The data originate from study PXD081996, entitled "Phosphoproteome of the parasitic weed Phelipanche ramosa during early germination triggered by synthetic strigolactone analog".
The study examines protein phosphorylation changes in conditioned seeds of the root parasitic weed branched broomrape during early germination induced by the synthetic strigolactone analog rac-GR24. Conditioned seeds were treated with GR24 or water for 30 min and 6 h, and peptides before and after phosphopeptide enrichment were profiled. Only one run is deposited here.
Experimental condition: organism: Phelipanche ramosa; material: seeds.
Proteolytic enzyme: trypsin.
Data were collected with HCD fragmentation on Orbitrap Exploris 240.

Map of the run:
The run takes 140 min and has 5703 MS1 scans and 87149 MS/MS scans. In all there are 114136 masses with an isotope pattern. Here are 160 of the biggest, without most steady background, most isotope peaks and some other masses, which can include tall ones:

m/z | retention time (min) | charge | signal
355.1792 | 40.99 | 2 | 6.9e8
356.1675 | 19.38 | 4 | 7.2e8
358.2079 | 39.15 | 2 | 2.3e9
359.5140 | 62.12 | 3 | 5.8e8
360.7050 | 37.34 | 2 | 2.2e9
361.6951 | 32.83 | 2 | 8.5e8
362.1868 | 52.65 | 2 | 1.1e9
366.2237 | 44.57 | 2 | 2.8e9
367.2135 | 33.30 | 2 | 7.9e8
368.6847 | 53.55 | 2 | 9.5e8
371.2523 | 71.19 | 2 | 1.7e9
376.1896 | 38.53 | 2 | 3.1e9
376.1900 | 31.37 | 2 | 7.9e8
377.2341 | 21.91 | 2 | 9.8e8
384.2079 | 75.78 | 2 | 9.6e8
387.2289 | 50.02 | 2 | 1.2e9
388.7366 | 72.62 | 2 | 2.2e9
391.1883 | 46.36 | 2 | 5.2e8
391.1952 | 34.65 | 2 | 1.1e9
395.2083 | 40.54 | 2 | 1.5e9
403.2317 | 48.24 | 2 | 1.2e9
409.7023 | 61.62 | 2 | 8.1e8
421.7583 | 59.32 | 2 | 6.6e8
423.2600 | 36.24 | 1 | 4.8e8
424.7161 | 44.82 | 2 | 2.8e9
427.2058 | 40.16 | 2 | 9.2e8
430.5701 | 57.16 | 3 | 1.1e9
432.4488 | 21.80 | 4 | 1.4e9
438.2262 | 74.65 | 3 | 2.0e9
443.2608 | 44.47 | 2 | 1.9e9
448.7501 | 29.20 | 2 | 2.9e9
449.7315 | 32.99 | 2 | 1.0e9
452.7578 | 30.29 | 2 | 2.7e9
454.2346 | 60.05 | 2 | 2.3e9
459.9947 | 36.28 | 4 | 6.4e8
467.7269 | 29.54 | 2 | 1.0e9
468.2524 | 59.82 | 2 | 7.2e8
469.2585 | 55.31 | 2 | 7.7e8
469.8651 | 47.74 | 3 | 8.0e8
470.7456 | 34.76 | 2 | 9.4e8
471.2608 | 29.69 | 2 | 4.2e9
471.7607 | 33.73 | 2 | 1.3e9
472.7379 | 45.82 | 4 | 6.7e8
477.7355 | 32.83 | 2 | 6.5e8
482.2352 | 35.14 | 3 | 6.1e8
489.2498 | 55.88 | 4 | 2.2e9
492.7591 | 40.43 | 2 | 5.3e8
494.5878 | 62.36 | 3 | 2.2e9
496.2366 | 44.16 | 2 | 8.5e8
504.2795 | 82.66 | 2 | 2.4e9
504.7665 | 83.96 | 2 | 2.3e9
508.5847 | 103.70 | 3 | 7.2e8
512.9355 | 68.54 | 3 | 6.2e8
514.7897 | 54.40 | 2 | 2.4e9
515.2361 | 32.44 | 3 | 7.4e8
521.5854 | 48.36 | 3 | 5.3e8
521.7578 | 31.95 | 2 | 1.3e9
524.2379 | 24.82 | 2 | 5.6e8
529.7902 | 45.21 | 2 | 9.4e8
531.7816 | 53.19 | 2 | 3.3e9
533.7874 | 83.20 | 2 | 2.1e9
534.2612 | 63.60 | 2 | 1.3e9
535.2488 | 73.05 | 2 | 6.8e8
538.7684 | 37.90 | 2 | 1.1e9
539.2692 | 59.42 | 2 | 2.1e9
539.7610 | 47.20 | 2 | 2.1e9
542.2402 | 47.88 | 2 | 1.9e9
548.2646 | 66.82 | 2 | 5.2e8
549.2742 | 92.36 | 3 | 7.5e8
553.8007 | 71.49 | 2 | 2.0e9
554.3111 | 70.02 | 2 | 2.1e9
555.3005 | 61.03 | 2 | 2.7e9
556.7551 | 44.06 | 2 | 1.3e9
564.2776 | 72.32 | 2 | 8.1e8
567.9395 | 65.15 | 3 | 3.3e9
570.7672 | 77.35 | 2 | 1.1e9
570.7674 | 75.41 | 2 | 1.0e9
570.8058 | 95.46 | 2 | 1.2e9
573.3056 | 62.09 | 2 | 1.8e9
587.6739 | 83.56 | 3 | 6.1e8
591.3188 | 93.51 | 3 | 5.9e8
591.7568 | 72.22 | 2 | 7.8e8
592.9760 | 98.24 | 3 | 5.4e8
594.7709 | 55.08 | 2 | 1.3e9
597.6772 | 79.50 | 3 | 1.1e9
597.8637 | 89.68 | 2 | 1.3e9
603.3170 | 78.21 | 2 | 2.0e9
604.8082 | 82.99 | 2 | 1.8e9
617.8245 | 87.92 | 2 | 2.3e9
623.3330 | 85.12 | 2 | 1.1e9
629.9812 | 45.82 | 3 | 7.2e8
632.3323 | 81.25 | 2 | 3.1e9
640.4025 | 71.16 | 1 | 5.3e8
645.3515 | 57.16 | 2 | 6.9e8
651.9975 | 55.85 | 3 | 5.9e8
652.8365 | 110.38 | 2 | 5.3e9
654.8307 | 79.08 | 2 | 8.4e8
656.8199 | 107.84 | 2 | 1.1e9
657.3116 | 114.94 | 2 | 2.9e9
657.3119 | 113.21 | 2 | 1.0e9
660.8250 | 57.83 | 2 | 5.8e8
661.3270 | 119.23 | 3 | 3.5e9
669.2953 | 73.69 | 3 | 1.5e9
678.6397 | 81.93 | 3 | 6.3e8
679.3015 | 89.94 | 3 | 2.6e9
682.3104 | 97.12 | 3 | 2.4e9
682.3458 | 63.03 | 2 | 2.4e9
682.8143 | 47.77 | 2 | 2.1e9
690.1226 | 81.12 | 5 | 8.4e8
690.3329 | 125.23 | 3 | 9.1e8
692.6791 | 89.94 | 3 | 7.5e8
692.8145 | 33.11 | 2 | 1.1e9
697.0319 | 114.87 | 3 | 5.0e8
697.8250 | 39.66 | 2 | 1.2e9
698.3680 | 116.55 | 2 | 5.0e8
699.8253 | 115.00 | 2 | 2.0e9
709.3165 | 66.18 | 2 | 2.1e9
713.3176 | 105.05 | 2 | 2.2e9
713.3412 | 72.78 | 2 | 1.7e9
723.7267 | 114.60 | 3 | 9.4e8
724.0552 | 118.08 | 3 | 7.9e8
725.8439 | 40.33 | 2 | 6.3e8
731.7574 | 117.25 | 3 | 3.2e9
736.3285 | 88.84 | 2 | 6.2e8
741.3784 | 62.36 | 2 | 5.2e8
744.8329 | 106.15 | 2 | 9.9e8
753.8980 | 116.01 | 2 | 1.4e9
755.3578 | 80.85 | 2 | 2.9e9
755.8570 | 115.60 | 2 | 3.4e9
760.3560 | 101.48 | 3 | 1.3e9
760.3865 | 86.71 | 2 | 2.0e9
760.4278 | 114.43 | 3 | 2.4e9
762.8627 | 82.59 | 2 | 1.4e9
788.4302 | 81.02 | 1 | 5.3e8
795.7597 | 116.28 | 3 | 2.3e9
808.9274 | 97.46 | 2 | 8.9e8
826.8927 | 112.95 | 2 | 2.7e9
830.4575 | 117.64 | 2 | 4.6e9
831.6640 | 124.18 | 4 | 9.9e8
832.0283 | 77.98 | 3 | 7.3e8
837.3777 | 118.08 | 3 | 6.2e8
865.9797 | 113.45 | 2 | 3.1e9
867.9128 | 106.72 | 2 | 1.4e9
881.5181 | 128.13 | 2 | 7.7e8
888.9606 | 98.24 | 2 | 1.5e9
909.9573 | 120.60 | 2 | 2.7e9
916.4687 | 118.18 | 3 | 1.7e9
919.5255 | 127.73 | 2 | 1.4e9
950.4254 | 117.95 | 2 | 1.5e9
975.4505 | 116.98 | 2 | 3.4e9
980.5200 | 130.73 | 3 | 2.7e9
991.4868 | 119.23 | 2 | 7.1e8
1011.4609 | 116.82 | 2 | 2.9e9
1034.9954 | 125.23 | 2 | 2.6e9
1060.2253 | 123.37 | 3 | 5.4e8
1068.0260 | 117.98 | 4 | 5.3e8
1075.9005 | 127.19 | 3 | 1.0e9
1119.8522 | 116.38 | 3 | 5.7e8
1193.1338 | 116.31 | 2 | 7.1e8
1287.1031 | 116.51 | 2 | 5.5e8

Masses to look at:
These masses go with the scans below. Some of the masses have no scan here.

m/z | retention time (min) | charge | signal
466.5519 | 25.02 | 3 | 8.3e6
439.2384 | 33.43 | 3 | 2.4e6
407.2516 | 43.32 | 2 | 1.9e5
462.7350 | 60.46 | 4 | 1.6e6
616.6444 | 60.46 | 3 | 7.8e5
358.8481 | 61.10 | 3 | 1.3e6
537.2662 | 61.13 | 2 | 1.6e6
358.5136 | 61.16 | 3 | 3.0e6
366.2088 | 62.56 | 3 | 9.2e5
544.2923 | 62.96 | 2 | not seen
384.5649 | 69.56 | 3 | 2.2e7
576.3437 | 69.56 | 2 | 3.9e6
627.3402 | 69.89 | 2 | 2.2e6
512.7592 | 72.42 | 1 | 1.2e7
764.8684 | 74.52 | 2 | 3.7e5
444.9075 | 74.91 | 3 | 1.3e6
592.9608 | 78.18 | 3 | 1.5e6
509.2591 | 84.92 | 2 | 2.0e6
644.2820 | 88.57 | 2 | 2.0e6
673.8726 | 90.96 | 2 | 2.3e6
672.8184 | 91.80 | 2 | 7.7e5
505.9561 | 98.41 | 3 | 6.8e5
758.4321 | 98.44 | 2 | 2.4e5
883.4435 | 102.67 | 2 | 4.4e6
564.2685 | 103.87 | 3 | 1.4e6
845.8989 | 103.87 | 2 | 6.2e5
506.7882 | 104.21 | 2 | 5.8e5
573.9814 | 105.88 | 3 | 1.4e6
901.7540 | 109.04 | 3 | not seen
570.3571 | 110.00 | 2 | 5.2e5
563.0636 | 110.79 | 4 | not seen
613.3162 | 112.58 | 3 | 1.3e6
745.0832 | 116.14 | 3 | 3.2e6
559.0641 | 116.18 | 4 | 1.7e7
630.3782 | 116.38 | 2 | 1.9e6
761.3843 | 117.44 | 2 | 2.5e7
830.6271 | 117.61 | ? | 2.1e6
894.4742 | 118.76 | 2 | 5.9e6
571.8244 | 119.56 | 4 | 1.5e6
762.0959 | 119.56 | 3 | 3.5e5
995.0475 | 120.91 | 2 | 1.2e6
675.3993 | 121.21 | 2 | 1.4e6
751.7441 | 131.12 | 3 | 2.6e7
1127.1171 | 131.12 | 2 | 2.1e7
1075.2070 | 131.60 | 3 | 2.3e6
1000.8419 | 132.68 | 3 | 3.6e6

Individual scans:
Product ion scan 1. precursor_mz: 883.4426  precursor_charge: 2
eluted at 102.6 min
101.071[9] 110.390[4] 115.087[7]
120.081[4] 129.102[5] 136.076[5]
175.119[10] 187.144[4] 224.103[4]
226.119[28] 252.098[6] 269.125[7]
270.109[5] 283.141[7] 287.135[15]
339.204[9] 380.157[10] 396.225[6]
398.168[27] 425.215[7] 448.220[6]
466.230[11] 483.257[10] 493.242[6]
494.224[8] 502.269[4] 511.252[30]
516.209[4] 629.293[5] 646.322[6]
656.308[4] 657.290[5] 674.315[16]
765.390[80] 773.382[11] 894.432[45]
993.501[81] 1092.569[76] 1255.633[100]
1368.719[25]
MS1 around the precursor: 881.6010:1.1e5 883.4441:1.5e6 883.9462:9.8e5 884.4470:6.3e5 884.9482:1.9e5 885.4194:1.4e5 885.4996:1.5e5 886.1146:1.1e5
Interpretation: DGPQLYVVEPSGVSYR - confident
Peaks accounted for: 175.119 -> y1; 425.215 -> y3; 765.390 -> y7; 894.432 -> y8; 993.501 -> y9; 1092.569 -> y10; 1255.633 -> y11; 1368.719 -> y12; 270.109 -> b3; 398.168 -> b4; 511.252 -> b5; 674.315 -> b6; 773.382 -> b7; 252.098 -> b3-H2O; 380.157 -> b4-H2O; 493.242 -> b5-H2O; 494.224 -> b5-NH3; 656.308 -> b6-H2O; 657.290 -> b6-NH3; 483.257 -> a5; 646.322 -> a6; 226.119 -> PQ internal; 283.141 -> GPQ internal; 339.204 -> PQL internal; 396.225 -> GPQL internal; 502.269 -> PQLY internal; 101.071 -> imm Q; 136.076 -> imm Y

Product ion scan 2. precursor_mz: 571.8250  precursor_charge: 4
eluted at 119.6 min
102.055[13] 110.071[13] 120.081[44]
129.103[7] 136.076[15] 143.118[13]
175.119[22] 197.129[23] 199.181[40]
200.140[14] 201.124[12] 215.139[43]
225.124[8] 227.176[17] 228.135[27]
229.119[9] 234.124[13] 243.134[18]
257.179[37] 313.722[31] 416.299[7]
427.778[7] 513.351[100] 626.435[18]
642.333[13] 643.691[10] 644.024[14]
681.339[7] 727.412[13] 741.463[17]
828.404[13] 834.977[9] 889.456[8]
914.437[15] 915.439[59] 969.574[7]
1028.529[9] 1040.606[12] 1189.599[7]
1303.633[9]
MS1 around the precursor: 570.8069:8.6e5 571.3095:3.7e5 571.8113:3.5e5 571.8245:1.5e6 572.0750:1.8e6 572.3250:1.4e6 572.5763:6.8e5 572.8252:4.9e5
Interpretation: ELINFTLHYIADLDIPIKR - confident
Peaks accounted for: 175.119 -> y1; 416.299 -> y3; 513.351 -> y4; 257.179 -> y4++; 626.435 -> y5; 313.722 -> y5++; 741.463 -> y6; 427.778 -> y7++; 969.574 -> y8; 1040.606 -> y9; 727.412 -> y12++; 643.691 -> y16+++; 243.134 -> b2; 200.140 -> y3-NH3++; 225.124 -> b2-H2O; 102.055 -> a1; 215.139 -> a2; 199.181 -> LI-CO internal; 201.124 -> DL-CO internal; 227.176 -> LI internal; 228.135 -> IN internal; 229.119 -> DL internal; 110.071 -> imm H; 120.081 -> imm F; 136.076 -> imm Y; 644.024 -> y16+++ isotope

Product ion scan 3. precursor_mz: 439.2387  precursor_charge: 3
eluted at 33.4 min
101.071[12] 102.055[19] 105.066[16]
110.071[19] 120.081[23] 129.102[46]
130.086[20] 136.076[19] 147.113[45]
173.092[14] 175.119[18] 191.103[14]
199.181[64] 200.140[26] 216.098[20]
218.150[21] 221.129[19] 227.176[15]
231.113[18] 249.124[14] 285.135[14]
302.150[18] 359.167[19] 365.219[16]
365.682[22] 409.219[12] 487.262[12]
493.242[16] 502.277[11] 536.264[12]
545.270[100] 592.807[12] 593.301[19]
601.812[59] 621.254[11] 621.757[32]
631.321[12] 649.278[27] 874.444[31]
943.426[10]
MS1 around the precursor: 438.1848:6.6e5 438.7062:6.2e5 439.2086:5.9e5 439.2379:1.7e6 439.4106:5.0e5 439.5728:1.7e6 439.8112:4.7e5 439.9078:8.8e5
Interpretation: ILSQDKEHFAK - confident
Peaks accounted for: 147.113 -> y1; 218.150 -> y2; 365.219 -> y3; 502.277 -> y4; 631.321 -> y5; 874.444 -> y7; 545.270 -> y9++; 601.812 -> y10++; 227.176 -> b2; 129.102 -> y1-H2O; 130.086 -> y1-NH3; 200.140 -> y2-H2O; 493.242 -> y8-NH3++; 536.264 -> y9-H2O++; 592.807 -> y10-H2O++; 593.301 -> y10-NH3++; 199.181 -> a2; 216.098 -> SQ internal; 285.135 -> HF internal; 101.071 -> imm Q; 102.055 -> imm E; 110.071 -> imm H; 120.081 -> imm F

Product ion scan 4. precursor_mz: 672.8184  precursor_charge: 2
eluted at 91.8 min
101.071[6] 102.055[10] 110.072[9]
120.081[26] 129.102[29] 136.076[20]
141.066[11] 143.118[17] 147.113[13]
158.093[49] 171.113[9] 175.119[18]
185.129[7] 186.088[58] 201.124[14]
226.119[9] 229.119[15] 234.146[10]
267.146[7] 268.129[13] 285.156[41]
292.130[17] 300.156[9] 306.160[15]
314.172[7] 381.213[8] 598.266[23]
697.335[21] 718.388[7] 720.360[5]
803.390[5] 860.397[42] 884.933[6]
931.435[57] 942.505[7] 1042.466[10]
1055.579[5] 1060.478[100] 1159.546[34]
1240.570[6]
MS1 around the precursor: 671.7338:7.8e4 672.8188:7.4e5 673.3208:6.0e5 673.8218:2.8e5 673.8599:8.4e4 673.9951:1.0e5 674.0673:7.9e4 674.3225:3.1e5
Interpretation: none found

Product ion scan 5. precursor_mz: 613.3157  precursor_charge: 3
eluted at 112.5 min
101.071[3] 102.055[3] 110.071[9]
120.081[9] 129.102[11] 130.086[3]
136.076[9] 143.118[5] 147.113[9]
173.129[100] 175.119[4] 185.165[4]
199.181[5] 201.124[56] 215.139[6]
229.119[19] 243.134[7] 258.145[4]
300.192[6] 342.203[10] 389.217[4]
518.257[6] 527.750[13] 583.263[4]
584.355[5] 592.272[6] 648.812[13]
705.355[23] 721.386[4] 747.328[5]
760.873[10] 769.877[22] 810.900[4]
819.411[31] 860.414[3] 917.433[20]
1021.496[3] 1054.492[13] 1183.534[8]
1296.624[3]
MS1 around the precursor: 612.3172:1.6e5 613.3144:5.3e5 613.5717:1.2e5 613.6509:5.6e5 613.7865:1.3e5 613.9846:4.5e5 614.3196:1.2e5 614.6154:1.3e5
Interpretation: SLVEIIEHGLNDENQK - confident
Peaks accounted for: 147.113 -> y1; 389.217 -> y3; 518.257 -> y4; 747.328 -> y6; 860.414 -> y7; 917.433 -> y8; 1054.492 -> y9; 527.750 -> y9++; 1183.534 -> y10; 592.272 -> y10++; 1296.624 -> y11; 648.812 -> y11++; 705.355 -> y12++; 769.877 -> y13++; 819.411 -> y14++; 201.124 -> b2; 300.192 -> b3; 129.102 -> y1-H2O; 130.086 -> y1-NH3; 258.145 -> y2-NH3; 583.263 -> y10-H2O++; 760.873 -> y13-H2O++; 810.900 -> y14-NH3++; 173.129 -> a2; 215.139 -> EI-CO internal; 229.119 -> VE internal; 243.134 -> EI internal; 342.203 -> LVE internal; 101.071 -> imm Q; 102.055 -> imm E; 110.071 -> imm H

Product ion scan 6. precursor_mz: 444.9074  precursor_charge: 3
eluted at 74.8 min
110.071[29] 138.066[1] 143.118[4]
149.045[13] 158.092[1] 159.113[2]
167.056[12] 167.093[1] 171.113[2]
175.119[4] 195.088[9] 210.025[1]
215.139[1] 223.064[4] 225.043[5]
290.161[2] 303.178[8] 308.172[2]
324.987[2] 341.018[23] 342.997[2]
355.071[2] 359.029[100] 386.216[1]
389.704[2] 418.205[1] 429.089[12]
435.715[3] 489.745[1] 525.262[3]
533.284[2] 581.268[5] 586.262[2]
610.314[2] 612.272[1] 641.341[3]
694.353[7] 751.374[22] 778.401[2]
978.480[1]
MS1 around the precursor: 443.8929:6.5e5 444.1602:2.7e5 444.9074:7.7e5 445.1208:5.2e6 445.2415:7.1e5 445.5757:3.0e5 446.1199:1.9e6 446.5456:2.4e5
Interpretation: LGLAAEHGYFVR - confident
Peaks accounted for: 175.119 -> y1; 641.341 -> y5; 778.401 -> y6; 389.704 -> y6++; 978.480 -> y8; 489.745 -> y8++; 525.262 -> y9++; 610.314 -> y11++; 171.113 -> b2; 158.092 -> y1-NH3; 143.118 -> a2; 110.071 -> imm H

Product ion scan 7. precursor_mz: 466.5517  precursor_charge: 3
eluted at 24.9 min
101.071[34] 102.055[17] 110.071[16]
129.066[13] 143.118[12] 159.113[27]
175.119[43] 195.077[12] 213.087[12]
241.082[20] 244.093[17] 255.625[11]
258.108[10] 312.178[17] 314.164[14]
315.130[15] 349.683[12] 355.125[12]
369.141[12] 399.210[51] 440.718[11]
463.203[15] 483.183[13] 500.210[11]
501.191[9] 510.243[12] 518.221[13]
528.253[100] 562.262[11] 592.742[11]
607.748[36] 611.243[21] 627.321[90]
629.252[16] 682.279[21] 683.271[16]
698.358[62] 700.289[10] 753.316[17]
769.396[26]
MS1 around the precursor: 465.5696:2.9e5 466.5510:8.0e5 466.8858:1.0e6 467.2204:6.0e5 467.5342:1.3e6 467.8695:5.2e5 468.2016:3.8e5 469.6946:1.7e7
Interpretation: no confident match

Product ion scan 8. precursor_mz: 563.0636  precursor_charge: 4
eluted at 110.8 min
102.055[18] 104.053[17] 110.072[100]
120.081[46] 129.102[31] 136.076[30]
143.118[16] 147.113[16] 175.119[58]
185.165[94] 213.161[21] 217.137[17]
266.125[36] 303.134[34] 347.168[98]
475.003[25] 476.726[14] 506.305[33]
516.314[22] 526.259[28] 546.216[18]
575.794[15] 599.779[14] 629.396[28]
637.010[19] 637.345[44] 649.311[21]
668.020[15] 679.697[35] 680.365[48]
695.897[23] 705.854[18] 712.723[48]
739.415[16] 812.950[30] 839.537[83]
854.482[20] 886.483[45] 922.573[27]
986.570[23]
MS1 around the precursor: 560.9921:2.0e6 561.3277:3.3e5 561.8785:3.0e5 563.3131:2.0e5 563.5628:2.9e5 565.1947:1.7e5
Interpretation: IVGAHFFSPAHVM[+15.9949]PLLEIVR - confident
Peaks accounted for: 175.119 -> y1; 516.314 -> y4; 629.396 -> y5; 839.537 -> y7; 986.570 -> y8; 695.897 -> y12++; 739.415 -> y13++; 812.950 -> y14++; 886.483 -> y15++; 637.010 -> y16+++; 679.697 -> y18+++; 712.723 -> y19+++; 213.161 -> b2; 705.854 -> b13++; 922.573 -> y8-CH4SO; 854.482 -> y15-CH4SO++; 185.165 -> a2; 266.125 -> GAH internal; 649.311 -> PAHVM[+15.9949]P internal; 102.055 -> imm E; 104.053 -> imm M; 110.072 -> imm H; 120.081 -> imm F; 637.345 -> y16+++ isotope

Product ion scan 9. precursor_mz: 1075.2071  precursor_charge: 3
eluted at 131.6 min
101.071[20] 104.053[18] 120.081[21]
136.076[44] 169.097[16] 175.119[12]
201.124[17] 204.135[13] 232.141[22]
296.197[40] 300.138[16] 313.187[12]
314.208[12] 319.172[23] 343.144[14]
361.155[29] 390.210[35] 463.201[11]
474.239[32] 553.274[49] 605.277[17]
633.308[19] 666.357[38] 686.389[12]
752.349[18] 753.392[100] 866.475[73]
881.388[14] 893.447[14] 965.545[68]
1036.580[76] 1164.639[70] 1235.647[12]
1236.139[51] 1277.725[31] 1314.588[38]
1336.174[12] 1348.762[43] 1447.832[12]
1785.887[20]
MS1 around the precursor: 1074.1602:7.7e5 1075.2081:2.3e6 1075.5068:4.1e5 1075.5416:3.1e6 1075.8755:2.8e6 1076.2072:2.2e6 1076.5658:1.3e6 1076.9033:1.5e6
Interpretation: MTQIMFETFNAPAMYVAIQAVLSLYASGR - confident
Peaks accounted for: 175.119 -> y1; 232.141 -> y2; 319.172 -> y3; 390.210 -> y4; 553.274 -> y5; 666.357 -> y6; 753.392 -> y7; 866.475 -> y8; 965.545 -> y9; 1036.580 -> y10; 1164.639 -> y11; 1277.725 -> y12; 1348.762 -> y13; 1447.832 -> y14; 361.155 -> b3; 474.239 -> b4; 605.277 -> b5; 752.349 -> b6; 881.388 -> b7; 1314.588 -> b11; 343.144 -> b3-H2O; 169.097 -> AP internal; 201.124 -> LS internal; 296.197 -> LSL-H2O internal; 300.138 -> PAM internal; 313.187 -> AIQ internal; 314.208 -> LSL internal; 463.201 -> PAMY internal; 633.308 -> PAMYVA internal; 101.071 -> imm Q; 104.053 -> imm M; 120.081 -> imm F; 136.076 -> imm Y

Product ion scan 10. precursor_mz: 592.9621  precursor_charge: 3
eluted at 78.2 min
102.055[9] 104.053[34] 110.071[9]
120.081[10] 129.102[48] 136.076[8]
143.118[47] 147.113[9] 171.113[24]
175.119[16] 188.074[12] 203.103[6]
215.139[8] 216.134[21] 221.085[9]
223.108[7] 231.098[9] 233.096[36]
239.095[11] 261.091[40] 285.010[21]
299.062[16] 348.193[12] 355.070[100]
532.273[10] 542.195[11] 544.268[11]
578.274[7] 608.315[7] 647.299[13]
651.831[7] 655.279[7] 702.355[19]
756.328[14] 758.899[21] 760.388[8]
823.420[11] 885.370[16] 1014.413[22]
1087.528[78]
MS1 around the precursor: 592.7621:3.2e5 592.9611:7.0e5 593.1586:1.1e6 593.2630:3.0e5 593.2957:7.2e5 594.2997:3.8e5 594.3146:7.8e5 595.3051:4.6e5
Interpretation: MEITSKPTELDEIDR - confident
Peaks accounted for: 175.119 -> y1; 532.273 -> y4; 647.299 -> y5; 760.388 -> y6; 1087.528 -> y9; 544.268 -> y9++; 608.315 -> y10++; 651.831 -> y11++; 702.355 -> y12++; 758.899 -> y13++; 823.420 -> y14++; 261.091 -> b2; 233.096 -> a2; 102.055 -> imm E; 104.053 -> imm M

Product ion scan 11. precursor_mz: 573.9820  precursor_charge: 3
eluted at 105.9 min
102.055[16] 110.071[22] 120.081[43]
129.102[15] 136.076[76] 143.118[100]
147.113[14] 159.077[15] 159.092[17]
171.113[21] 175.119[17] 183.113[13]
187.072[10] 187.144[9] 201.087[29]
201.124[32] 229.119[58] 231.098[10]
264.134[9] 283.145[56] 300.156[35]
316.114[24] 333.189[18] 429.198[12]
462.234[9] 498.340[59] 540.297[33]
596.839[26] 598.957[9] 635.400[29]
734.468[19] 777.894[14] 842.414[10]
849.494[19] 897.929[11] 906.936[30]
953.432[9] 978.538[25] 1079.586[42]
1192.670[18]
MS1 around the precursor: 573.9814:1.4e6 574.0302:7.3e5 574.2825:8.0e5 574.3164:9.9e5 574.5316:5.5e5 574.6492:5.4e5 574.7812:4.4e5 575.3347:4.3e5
Interpretation: LDAEVLTEDIHPLVR - confident
Peaks accounted for: 175.119 -> y1; 734.468 -> y6; 849.494 -> y7; 978.538 -> y8; 1079.586 -> y9; 540.297 -> y9++; 1192.670 -> y10; 596.839 -> y10++; 229.119 -> b2; 300.156 -> b3; 429.198 -> b4; 201.124 -> a2; 316.114 -> DAE internal; 102.055 -> imm E; 110.071 -> imm H

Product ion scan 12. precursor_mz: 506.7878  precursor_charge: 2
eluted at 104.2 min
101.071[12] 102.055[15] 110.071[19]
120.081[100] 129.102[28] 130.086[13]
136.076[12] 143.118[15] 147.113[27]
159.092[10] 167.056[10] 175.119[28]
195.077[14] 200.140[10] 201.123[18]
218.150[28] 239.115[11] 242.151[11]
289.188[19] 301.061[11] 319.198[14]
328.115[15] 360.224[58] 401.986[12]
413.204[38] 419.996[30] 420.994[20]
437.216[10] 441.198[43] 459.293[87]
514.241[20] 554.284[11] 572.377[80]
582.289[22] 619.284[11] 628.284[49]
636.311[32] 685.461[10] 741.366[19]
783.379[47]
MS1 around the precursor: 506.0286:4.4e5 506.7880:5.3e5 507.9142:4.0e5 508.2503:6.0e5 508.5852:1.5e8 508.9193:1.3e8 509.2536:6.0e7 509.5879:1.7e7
Interpretation: [-17.0265]-QTDLLVAAAK - confident
Peaks accounted for: 147.113 -> y1; 218.150 -> y2; 289.188 -> y3; 360.224 -> y4; 459.293 -> y5; 572.377 -> y6; 685.461 -> y7; 328.115 -> b3; 441.198 -> b4; 554.284 -> b5; 129.102 -> y1-H2O; 130.086 -> y1-NH3; 200.140 -> y2-H2O; 201.123 -> y2-NH3; 195.077 -> b2-H2O; 413.204 -> a4; 242.151 -> VAA internal; 101.071 -> imm Q

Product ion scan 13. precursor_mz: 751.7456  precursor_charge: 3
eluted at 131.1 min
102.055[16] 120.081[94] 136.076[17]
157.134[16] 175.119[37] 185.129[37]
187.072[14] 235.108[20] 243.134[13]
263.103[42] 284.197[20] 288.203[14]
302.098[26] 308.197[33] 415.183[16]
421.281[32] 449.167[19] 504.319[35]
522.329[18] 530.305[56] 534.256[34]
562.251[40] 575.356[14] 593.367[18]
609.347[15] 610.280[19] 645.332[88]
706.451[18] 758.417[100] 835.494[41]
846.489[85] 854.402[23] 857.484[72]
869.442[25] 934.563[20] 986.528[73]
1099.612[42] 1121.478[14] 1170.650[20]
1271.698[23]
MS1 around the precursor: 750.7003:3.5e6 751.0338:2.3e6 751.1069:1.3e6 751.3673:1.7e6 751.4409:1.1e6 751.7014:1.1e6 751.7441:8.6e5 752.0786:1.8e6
Interpretation: FDEGLPPILTALEVLDNQIR - confident
Peaks accounted for: 175.119 -> y1; 288.203 -> y2; 530.305 -> y4; 645.332 -> y5; 758.417 -> y6; 857.484 -> y7; 986.528 -> y8; 1099.612 -> y9; 1170.650 -> y10; 1271.698 -> y11; 846.489 -> y15++; 263.103 -> b2; 449.167 -> b4; 562.251 -> b5; 869.442 -> b8; 235.108 -> a2; 534.256 -> a5; 157.134 -> AL-CO internal; 185.129 -> AL internal; 187.072 -> EG internal; 243.134 -> LE internal; 302.098 -> DEG internal; 308.197 -> LPP internal; 415.183 -> DEGL internal; 421.281 -> LPPI internal; 522.329 -> PPILT internal; 593.367 -> PPILTA internal; 102.055 -> imm E; 120.081 -> imm F

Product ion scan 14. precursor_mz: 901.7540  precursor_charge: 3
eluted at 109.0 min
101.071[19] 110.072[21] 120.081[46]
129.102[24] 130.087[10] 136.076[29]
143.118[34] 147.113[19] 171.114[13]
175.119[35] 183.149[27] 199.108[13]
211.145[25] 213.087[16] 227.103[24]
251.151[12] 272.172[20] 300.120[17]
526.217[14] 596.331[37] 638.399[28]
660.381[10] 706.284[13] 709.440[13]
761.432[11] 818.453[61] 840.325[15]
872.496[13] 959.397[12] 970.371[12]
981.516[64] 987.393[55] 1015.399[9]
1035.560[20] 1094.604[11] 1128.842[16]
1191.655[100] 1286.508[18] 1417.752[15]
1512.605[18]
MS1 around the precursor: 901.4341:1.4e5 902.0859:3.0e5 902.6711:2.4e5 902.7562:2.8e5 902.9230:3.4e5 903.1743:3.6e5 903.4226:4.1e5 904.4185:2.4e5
Interpretation: NDNSHGTNFPDSPEPIYGTQFLPR - probable
Peaks accounted for: 175.119 -> y1; 272.172 -> y2; 660.381 -> y5; 761.432 -> y6; 818.453 -> y7; 981.516 -> y8; 1094.604 -> y9; 1191.655 -> y10; 596.331 -> y10++; 1417.752 -> y12; 840.325 -> b8; 987.393 -> b9; 1286.508 -> b12; 1512.605 -> b14; 970.371 -> b9-NH3; 959.397 -> a9; 183.149 -> PI-CO internal; 199.108 -> PE-CO internal; 211.145 -> PI internal; 213.087 -> PD internal; 227.103 -> PE internal; 300.120 -> PDS internal; 526.217 -> PDSPE internal; 101.071 -> imm Q; 110.072 -> imm H; 120.081 -> imm F; 136.076 -> imm Y

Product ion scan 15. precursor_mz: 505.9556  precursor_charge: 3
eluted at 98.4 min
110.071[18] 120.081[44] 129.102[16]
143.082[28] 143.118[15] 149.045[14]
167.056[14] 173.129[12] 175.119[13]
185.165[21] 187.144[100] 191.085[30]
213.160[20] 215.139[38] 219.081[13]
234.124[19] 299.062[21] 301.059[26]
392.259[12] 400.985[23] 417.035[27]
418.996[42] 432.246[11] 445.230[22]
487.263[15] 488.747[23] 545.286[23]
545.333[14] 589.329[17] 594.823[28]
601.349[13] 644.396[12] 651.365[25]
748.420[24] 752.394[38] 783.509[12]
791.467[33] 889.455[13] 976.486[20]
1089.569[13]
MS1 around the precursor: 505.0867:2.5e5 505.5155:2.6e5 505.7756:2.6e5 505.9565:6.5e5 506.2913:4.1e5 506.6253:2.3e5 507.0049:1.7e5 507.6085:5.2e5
Interpretation: TLIVLSHYLETAR - confident
Peaks accounted for: 175.119 -> y1; 589.329 -> y5; 752.394 -> y6; 889.455 -> y7; 445.230 -> y7++; 976.486 -> y8; 488.747 -> y8++; 1089.569 -> y9; 545.286 -> y9++; 594.823 -> y10++; 651.365 -> y11++; 215.139 -> b2; 187.144 -> a2; 185.165 -> IV-CO internal; 213.160 -> IV internal; 110.071 -> imm H

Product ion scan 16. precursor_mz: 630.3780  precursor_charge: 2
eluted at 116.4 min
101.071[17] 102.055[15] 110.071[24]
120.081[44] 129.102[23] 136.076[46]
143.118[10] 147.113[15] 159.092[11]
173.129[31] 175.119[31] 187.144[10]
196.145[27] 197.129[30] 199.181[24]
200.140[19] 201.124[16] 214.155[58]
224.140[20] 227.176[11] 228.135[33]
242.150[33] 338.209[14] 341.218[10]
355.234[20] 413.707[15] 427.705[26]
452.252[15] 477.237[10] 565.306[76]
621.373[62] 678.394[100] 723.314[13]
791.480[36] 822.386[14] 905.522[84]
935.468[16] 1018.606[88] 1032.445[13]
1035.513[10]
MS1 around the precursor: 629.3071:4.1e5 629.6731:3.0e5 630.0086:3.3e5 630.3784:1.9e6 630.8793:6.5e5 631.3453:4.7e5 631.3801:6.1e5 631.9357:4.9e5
Interpretation: QLLNILGAVYR - confident
Peaks accounted for: 175.119 -> y1; 565.306 -> y5; 678.394 -> y6; 791.480 -> y7; 905.522 -> y8; 1018.606 -> y9; 242.150 -> b2; 355.234 -> b3; 224.140 -> b2-H2O; 338.209 -> b3-NH3; 452.252 -> b4-NH3; 101.071 -> a1; 214.155 -> a2; 621.373 -> parent-H2O++; 199.181 -> LL-CO internal; 200.140 -> LN-CO internal; 227.176 -> LL internal; 228.135 -> LN internal; 341.218 -> LLN internal; 136.076 -> imm Y

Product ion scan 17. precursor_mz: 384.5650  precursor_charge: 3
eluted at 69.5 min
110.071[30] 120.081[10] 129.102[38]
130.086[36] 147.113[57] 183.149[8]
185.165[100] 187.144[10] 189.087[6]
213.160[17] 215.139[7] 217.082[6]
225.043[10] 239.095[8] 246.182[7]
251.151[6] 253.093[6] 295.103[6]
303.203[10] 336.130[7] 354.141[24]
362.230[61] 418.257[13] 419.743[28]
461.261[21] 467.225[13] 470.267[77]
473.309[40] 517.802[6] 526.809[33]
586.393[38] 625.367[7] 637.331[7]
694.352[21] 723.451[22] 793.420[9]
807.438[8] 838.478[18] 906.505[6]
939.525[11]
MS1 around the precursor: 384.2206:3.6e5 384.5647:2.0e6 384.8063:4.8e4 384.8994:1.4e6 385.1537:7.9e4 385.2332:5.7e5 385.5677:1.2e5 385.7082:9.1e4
Interpretation: VITDHLGLGVK - confident
Peaks accounted for: 147.113 -> y1; 246.182 -> y2; 303.203 -> y3; 473.309 -> y5; 586.393 -> y6; 723.451 -> y7; 362.230 -> y7++; 838.478 -> y8; 419.743 -> y8++; 939.525 -> y9; 470.267 -> y9++; 526.809 -> y10++; 213.160 -> b2; 906.505 -> b9; 129.102 -> y1-H2O; 130.086 -> y1-NH3; 461.261 -> y9-H2O++; 517.802 -> y10-H2O++; 185.165 -> a2; 187.144 -> IT-CO internal; 189.087 -> TD-CO internal; 215.139 -> IT internal; 217.082 -> TD internal; 251.151 -> HL internal; 253.093 -> DH internal; 336.130 -> TDH-H2O internal; 354.141 -> TDH internal; 467.225 -> ITDH internal; 110.071 -> imm H

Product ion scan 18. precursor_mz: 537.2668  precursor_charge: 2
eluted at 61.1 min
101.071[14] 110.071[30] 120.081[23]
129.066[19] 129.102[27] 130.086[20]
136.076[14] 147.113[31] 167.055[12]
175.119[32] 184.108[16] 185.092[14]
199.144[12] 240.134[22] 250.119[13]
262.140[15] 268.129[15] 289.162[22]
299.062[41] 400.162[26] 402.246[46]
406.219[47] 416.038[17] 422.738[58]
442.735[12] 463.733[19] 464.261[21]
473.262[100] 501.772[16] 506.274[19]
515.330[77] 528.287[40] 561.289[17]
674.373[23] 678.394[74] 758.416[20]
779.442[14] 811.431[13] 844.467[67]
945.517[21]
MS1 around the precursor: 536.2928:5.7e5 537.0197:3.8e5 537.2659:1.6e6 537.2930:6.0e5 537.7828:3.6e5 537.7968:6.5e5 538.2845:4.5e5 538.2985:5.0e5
Interpretation: FDHIDLADK - confident
Peaks accounted for: 147.113 -> y1; 262.140 -> y2; 561.289 -> y5; 674.373 -> y6; 811.431 -> y7; 406.219 -> y7++; 463.733 -> y8++; 400.162 -> b3; 129.102 -> y1-H2O; 130.086 -> y1-NH3; 110.071 -> imm H; 120.081 -> imm F

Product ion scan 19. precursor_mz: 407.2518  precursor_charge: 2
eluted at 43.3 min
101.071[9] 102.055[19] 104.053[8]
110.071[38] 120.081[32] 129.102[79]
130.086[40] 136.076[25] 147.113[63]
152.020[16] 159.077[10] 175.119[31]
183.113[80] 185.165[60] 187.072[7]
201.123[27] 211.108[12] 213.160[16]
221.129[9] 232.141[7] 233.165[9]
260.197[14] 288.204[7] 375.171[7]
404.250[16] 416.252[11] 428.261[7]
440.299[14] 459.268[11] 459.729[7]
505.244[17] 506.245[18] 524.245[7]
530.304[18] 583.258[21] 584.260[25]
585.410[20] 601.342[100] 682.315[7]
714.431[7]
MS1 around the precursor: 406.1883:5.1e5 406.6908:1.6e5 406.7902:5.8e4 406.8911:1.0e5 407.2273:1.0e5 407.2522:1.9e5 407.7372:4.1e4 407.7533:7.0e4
Interpretation: VIAAGNIR - confident
Peaks accounted for: 175.119 -> y1; 288.204 -> y2; 459.268 -> y4; 530.304 -> y5; 601.342 -> y6; 714.431 -> y7; 213.160 -> b2; 185.165 -> a2

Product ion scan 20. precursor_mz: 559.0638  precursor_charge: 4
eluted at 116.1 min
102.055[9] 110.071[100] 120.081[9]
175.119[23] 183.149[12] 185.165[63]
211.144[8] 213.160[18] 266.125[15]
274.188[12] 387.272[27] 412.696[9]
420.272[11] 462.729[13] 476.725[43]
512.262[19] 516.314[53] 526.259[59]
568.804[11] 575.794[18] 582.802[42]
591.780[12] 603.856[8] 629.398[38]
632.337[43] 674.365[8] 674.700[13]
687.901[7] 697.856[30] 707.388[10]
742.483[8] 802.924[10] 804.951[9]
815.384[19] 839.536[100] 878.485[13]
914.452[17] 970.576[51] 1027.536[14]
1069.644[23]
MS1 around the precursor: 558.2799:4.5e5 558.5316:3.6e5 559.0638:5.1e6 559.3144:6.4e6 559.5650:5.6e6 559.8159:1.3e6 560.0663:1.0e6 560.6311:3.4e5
Relative to scan 8, the neutral mass is about 16.00 Da lighter. The peaks in common include that scan's b2, y1, y4, y5 and y7. Moved by the same mass, divided by the ion's charge: scan 8's b13++ to 697.856, y8 to 970.576, y12++ to 687.901, y14++ to 804.951, y15++ to 878.485.
Interpretation: IVGAHFFSPAHVMPLLEIVR - confident
Peaks accounted for: 175.119 -> y1; 274.188 -> y2; 387.272 -> y3; 516.314 -> y4; 629.398 -> y5; 742.483 -> y6; 839.536 -> y7; 420.272 -> y7++; 970.576 -> y8; 1069.644 -> y9; 603.856 -> y10++; 687.901 -> y12++; 804.951 -> y14++; 878.485 -> y15++; 674.365 -> y18+++; 707.388 -> y19+++; 213.160 -> b2; 1027.536 -> b10; 582.802 -> b11++; 632.337 -> b12++; 697.856 -> b13++; 802.924 -> b15++; 185.165 -> a2; 183.149 -> PL-CO internal; 211.144 -> PL internal; 266.125 -> GAH internal; 102.055 -> imm E; 110.071 -> imm H; 120.081 -> imm F; 674.700 -> y18+++ isotope

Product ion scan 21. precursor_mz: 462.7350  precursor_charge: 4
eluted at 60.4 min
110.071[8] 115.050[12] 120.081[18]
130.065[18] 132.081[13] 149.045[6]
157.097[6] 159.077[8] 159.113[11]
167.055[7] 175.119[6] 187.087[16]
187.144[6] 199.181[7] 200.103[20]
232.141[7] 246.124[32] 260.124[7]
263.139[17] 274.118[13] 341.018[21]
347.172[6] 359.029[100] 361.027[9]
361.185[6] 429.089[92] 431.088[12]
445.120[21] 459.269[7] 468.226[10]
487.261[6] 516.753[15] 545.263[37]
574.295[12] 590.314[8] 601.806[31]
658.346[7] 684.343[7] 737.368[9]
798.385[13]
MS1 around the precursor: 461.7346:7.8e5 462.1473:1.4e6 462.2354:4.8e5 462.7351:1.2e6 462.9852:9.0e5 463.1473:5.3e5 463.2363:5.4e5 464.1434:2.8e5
Interpretation: SWTGTIIGPHNSVHEGR - confident
Peaks accounted for: 175.119 -> y1; 232.141 -> y2; 361.185 -> y3; 684.343 -> y6; 798.385 -> y7; 468.226 -> y8++; 516.753 -> y9++; 545.263 -> y10++; 601.806 -> y11++; 658.346 -> y12++; 274.118 -> b2; 246.124 -> a2; 347.172 -> a3; 260.124 -> TGT internal; 110.071 -> imm H

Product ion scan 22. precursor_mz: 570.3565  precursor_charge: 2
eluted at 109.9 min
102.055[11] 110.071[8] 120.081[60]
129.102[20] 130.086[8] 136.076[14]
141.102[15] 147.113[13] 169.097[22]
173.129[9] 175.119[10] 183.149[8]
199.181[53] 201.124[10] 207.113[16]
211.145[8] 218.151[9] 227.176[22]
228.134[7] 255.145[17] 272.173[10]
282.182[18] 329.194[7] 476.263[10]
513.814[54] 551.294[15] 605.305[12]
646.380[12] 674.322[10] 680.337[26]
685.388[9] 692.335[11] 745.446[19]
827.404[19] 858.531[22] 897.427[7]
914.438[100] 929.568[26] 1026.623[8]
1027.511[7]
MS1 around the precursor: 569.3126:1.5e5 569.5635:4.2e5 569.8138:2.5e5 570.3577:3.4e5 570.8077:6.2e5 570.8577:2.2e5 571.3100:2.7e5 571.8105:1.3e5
Interpretation: IPALVDSLIAK - confident
Peaks accounted for: 147.113 -> y1; 218.151 -> y2; 646.380 -> y6; 745.446 -> y7; 858.531 -> y8; 929.568 -> y9; 1026.623 -> y10; 513.814 -> y10++; 211.145 -> b2; 282.182 -> b3; 129.102 -> y1-H2O; 130.086 -> y1-NH3; 201.124 -> y2-NH3; 183.149 -> a2

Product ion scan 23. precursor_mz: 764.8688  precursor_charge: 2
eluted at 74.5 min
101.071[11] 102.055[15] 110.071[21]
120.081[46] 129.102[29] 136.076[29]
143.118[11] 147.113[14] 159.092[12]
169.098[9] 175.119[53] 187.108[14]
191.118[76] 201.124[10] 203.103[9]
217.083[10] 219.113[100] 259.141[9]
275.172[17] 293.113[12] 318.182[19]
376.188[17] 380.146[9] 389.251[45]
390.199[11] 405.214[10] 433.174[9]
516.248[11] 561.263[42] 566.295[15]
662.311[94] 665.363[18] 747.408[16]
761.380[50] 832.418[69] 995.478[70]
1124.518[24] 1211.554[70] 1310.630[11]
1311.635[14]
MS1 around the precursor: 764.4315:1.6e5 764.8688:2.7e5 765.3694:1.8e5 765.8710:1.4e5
Interpretation: AFVSEYAVTGNDAGK - confident
Peaks accounted for: 147.113 -> y1; 275.172 -> y3; 390.199 -> y4; 561.263 -> y6; 662.311 -> y7; 761.380 -> y8; 832.418 -> y9; 995.478 -> y10; 1124.518 -> y11; 1211.554 -> y12; 1310.630 -> y13; 219.113 -> b2; 318.182 -> b3; 405.214 -> b4; 129.102 -> y1-H2O; 187.108 -> y2-NH3; 516.248 -> b5-H2O; 191.118 -> a2; 201.124 -> VT internal; 217.083 -> SE internal; 293.113 -> EY internal; 380.146 -> SEY internal; 102.055 -> imm E; 120.081 -> imm F; 136.076 -> imm Y; 1311.635 -> y13 isotope

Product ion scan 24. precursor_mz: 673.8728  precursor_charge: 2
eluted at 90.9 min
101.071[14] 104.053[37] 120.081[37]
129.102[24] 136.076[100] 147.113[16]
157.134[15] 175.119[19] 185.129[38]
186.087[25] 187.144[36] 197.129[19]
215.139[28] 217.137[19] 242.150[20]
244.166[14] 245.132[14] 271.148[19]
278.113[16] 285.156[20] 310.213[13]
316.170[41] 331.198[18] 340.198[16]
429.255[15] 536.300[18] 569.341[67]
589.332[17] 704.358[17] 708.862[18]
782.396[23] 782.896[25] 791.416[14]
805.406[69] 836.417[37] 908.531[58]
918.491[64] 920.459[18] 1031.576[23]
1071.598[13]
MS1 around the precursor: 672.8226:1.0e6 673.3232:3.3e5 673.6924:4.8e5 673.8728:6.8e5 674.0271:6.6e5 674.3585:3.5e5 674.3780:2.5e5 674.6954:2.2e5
Interpretation: LAMLLTDSQNIK - confident
Peaks accounted for: 147.113 -> y1; 589.332 -> y5; 704.358 -> y6; 805.406 -> y7; 918.491 -> y8; 1031.576 -> y9; 185.129 -> b2; 316.170 -> b3; 429.255 -> b4; 129.102 -> y1-H2O; 157.134 -> a2; 101.071 -> imm Q; 104.053 -> imm M

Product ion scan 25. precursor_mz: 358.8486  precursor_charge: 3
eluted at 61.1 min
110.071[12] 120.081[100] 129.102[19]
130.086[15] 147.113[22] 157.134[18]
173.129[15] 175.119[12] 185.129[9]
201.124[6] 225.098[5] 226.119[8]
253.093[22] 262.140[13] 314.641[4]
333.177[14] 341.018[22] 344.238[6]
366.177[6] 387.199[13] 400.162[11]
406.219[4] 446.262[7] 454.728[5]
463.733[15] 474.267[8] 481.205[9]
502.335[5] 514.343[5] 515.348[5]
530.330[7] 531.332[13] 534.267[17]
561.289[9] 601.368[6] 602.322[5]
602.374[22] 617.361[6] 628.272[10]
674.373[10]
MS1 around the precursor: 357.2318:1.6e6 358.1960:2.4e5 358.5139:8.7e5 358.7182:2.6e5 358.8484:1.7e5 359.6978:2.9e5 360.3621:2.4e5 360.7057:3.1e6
Interpretation: FDHIDLADK picked at isotope +1 - confident
Peaks accounted for: 147.113 -> y1; 262.140 -> y2; 333.177 -> y3; 446.262 -> y4; 561.289 -> y5; 674.373 -> y6; 406.219 -> y7++; 463.733 -> y8++; 400.162 -> b3; 628.272 -> b5; 314.641 -> b5++; 129.102 -> y1-H2O; 130.086 -> y1-NH3; 454.728 -> y8-H2O++; 157.134 -> LA-CO internal; 185.129 -> LA internal; 225.098 -> DH-CO internal; 253.093 -> DH internal; 366.177 -> DHI internal; 481.205 -> DHID internal; 110.071 -> imm H; 120.081 -> imm F

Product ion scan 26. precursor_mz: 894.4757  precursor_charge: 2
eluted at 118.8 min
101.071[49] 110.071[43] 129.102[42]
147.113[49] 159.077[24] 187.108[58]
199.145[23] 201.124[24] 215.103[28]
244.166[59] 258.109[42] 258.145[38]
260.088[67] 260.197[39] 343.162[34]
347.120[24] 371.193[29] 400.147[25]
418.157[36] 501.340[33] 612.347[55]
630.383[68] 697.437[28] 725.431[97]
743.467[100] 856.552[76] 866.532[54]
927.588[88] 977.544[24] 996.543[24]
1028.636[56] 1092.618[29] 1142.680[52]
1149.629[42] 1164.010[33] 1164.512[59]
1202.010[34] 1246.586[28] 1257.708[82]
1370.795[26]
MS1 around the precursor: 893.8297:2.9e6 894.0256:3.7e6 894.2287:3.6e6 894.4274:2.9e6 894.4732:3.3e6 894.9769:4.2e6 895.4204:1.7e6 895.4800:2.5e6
Interpretation: not identified

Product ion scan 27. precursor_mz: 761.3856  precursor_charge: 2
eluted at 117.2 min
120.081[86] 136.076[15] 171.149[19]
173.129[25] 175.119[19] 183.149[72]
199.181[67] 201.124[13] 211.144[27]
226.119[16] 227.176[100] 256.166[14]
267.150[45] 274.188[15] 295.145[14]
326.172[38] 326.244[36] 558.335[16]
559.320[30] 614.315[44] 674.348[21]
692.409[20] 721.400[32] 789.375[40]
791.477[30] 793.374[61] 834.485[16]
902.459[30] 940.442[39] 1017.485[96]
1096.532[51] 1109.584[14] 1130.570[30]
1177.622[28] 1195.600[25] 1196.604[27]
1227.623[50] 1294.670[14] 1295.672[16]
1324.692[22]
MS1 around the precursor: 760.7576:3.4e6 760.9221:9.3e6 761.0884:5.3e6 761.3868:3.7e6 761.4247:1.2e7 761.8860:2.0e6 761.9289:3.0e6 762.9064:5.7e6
Interpretation: FFPIDIDDGVEVR - confident
Peaks accounted for: 175.119 -> y1; 274.188 -> y2; 559.320 -> y5; 674.348 -> y6; 789.375 -> y7; 902.459 -> y8; 1017.485 -> y9; 1130.570 -> y10; 1227.623 -> y11; 614.315 -> y11++; 295.145 -> b2; 267.150 -> a2; 326.172 -> PID internal; 120.081 -> imm F

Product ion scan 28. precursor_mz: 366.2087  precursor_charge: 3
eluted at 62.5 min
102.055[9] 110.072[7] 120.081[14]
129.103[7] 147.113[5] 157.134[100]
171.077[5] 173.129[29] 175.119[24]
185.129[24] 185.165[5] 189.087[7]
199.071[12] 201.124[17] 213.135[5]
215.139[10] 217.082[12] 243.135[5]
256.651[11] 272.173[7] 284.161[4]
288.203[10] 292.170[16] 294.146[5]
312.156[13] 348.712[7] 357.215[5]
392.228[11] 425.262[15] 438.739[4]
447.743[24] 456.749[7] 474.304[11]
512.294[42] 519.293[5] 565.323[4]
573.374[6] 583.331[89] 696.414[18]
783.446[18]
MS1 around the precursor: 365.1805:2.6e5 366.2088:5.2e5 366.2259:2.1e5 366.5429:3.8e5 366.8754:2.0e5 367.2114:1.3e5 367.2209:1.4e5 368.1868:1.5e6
Interpretation: ALESIASHLR - confident
Peaks accounted for: 175.119 -> y1; 288.203 -> y2; 425.262 -> y3; 213.135 -> y3++; 512.294 -> y4; 256.651 -> y4++; 583.331 -> y5; 292.170 -> y5++; 696.414 -> y6; 348.712 -> y6++; 783.446 -> y7; 392.228 -> y7++; 456.749 -> y8++; 185.129 -> b2; 565.323 -> y5-H2O; 447.743 -> y8-H2O++; 157.134 -> a2; 173.129 -> SI-CO internal; 189.087 -> ES-CO internal; 199.071 -> ES-H2O internal; 201.124 -> SI internal; 215.139 -> LE-CO internal; 217.082 -> ES internal; 243.135 -> LE internal; 102.055 -> imm E; 110.072 -> imm H

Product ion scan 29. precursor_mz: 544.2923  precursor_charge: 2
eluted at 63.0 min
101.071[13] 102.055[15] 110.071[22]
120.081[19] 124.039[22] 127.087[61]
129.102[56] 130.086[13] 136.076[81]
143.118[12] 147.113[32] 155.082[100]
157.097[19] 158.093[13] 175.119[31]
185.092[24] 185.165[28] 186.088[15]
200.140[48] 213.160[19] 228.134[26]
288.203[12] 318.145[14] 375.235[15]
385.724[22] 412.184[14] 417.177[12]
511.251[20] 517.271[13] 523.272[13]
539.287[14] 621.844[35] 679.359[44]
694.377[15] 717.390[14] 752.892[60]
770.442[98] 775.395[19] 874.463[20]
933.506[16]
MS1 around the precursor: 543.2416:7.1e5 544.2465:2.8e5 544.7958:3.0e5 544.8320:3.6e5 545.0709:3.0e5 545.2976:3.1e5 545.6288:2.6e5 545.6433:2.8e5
Interpretation: GPYPADQVIK - probable
Peaks accounted for: 147.113 -> y1; 770.442 -> y7; 385.724 -> y7++; 933.506 -> y8; 155.082 -> b2; 318.145 -> b3; 129.102 -> y1-H2O; 130.086 -> y1-NH3; 127.087 -> a2; 412.184 -> PADQ internal; 511.251 -> PADQV internal; 101.071 -> imm Q; 136.076 -> imm Y

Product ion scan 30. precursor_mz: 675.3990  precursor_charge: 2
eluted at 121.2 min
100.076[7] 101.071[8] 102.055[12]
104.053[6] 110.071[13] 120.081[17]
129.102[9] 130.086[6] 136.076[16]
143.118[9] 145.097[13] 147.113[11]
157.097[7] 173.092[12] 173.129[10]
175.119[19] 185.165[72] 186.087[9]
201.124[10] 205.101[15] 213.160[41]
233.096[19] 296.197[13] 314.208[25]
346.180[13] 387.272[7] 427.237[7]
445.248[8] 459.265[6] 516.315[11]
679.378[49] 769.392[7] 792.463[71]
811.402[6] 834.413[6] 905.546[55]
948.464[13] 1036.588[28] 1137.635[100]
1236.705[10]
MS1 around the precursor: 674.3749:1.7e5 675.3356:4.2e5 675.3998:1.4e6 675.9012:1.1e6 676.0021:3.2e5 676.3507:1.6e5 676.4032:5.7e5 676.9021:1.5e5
Interpretation: IVTMILYEVLR - confident
Peaks accounted for: 175.119 -> y1; 387.272 -> y3; 516.315 -> y4; 679.378 -> y5; 792.463 -> y6; 905.546 -> y7; 1036.588 -> y8; 1137.635 -> y9; 1236.705 -> y10; 213.160 -> b2; 314.208 -> b3; 445.248 -> b4; 296.197 -> b3-H2O; 427.237 -> b4-H2O; 185.165 -> a2; 173.129 -> VT-CO internal; 201.124 -> VT internal; 205.101 -> TM-CO internal; 233.096 -> TM internal; 346.180 -> TMI internal; 459.265 -> TMIL internal; 102.055 -> imm E; 104.053 -> imm M; 136.076 -> imm Y

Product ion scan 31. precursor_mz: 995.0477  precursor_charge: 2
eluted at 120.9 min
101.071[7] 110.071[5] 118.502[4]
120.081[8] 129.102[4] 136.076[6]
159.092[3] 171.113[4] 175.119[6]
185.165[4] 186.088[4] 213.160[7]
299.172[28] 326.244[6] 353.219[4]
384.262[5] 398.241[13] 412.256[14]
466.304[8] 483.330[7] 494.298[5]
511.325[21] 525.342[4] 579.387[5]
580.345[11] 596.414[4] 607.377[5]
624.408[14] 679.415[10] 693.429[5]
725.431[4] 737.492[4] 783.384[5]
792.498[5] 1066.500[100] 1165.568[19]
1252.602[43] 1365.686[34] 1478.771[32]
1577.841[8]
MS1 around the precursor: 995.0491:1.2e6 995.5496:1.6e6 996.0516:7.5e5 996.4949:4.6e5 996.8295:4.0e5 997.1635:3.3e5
Interpretation: IGQLVILSVPGEFTTMAGR - confident
Peaks accounted for: 175.119 -> y1; 783.384 -> y7; 1066.500 -> y10; 1165.568 -> y11; 1252.602 -> y12; 1365.686 -> y13; 1478.771 -> y14; 1577.841 -> y15; 171.113 -> b2; 299.172 -> b3; 412.256 -> b4; 511.325 -> b5; 624.408 -> b6; 737.492 -> b7; 494.298 -> b5-NH3; 607.377 -> b6-NH3; 384.262 -> a4; 483.330 -> a5; 596.414 -> a6; 185.165 -> LV-CO internal; 186.088 -> GQ internal; 213.160 -> LV internal; 326.244 -> LVI internal; 398.241 -> GQLV internal; 101.071 -> imm Q; 120.081 -> imm F

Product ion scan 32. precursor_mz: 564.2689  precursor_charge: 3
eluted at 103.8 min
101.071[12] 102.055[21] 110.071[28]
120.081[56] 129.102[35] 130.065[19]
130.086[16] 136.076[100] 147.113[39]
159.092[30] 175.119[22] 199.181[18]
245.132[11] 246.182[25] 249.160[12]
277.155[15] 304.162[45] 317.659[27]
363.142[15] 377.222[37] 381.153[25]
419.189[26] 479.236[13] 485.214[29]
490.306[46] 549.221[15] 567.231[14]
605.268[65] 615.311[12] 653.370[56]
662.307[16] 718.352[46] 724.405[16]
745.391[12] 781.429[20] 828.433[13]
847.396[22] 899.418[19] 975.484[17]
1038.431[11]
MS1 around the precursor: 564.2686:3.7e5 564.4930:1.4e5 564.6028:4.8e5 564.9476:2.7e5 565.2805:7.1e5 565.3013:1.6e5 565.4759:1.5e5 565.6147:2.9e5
Interpretation: ENHWLDDGAYLMVK - confident
Peaks accounted for: 147.113 -> y1; 246.182 -> y2; 377.222 -> y3; 490.306 -> y4; 653.370 -> y5; 724.405 -> y6; 781.429 -> y7; 381.153 -> b3; 567.231 -> b4; 1038.431 -> b9; 129.102 -> y1-H2O; 130.086 -> y1-NH3; 363.142 -> b3-H2O; 549.221 -> b4-H2O; 662.307 -> b5-H2O; 102.055 -> a1; 245.132 -> LM internal; 249.160 -> YL-CO internal; 277.155 -> YL internal; 479.236 -> AYLM internal; 110.071 -> imm H; 136.076 -> imm Y; 159.092 -> imm W

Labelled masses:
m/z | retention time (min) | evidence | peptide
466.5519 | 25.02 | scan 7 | unknown
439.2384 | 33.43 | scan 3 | ILSQDKEHFAK
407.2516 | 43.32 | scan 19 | VIAAGNIR
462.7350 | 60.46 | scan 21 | SWTGTIIGPHNSVHEGR
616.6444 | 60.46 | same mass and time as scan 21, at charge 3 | SWTGTIIGPHNSVHEGR
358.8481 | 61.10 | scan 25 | FDHIDLADK picked at isotope +1
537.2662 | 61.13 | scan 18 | FDHIDLADK
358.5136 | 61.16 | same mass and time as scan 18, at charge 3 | FDHIDLADK
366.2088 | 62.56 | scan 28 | ALESIASHLR
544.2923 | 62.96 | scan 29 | GPYPADQVIK
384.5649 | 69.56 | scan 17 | VITDHLGLGVK
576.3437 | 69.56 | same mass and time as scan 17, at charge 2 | VITDHLGLGVK
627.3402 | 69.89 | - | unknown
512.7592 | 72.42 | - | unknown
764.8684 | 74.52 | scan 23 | AFVSEYAVTGNDAGK
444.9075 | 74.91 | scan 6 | LGLAAEHGYFVR
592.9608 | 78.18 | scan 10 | MEITSKPTELDEIDR
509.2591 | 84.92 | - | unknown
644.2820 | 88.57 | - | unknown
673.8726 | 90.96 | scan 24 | LAMLLTDSQNIK
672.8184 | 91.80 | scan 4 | unknown
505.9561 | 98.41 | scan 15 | TLIVLSHYLETAR
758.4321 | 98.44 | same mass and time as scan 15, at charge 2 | TLIVLSHYLETAR
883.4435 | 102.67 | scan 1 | DGPQLYVVEPSGVSYR
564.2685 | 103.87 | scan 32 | ENHWLDDGAYLMVK
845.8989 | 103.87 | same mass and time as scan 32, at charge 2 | ENHWLDDGAYLMVK
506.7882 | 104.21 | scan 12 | [-17.0265]-QTDLLVAAAK
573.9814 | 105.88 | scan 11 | LDAEVLTEDIHPLVR
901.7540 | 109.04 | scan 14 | NDNSHGTNFPDSPEPIYGTQFLPR
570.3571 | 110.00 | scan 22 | IPALVDSLIAK
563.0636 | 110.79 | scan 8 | IVGAHFFSPAHVM[+15.9949]PLLEIVR
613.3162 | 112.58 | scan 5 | SLVEIIEHGLNDENQK
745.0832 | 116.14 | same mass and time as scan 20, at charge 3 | IVGAHFFSPAHVMPLLEIVR
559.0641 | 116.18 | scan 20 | IVGAHFFSPAHVMPLLEIVR
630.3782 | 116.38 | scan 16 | QLLNILGAVYR
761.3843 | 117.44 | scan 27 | FFPIDIDDGVEVR
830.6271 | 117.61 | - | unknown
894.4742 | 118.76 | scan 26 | unknown
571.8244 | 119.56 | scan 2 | ELINFTLHYIADLDIPIKR
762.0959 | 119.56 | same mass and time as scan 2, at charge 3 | ELINFTLHYIADLDIPIKR
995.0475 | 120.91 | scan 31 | IGQLVILSVPGEFTTMAGR
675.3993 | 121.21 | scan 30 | IVTMILYEVLR
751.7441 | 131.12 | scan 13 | FDEGLPPILTALEVLDNQIR
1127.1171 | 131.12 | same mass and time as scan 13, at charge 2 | FDEGLPPILTALEVLDNQIR
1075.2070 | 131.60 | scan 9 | MTQIMFETFNAPAMYVAIQAVLSLYASGR
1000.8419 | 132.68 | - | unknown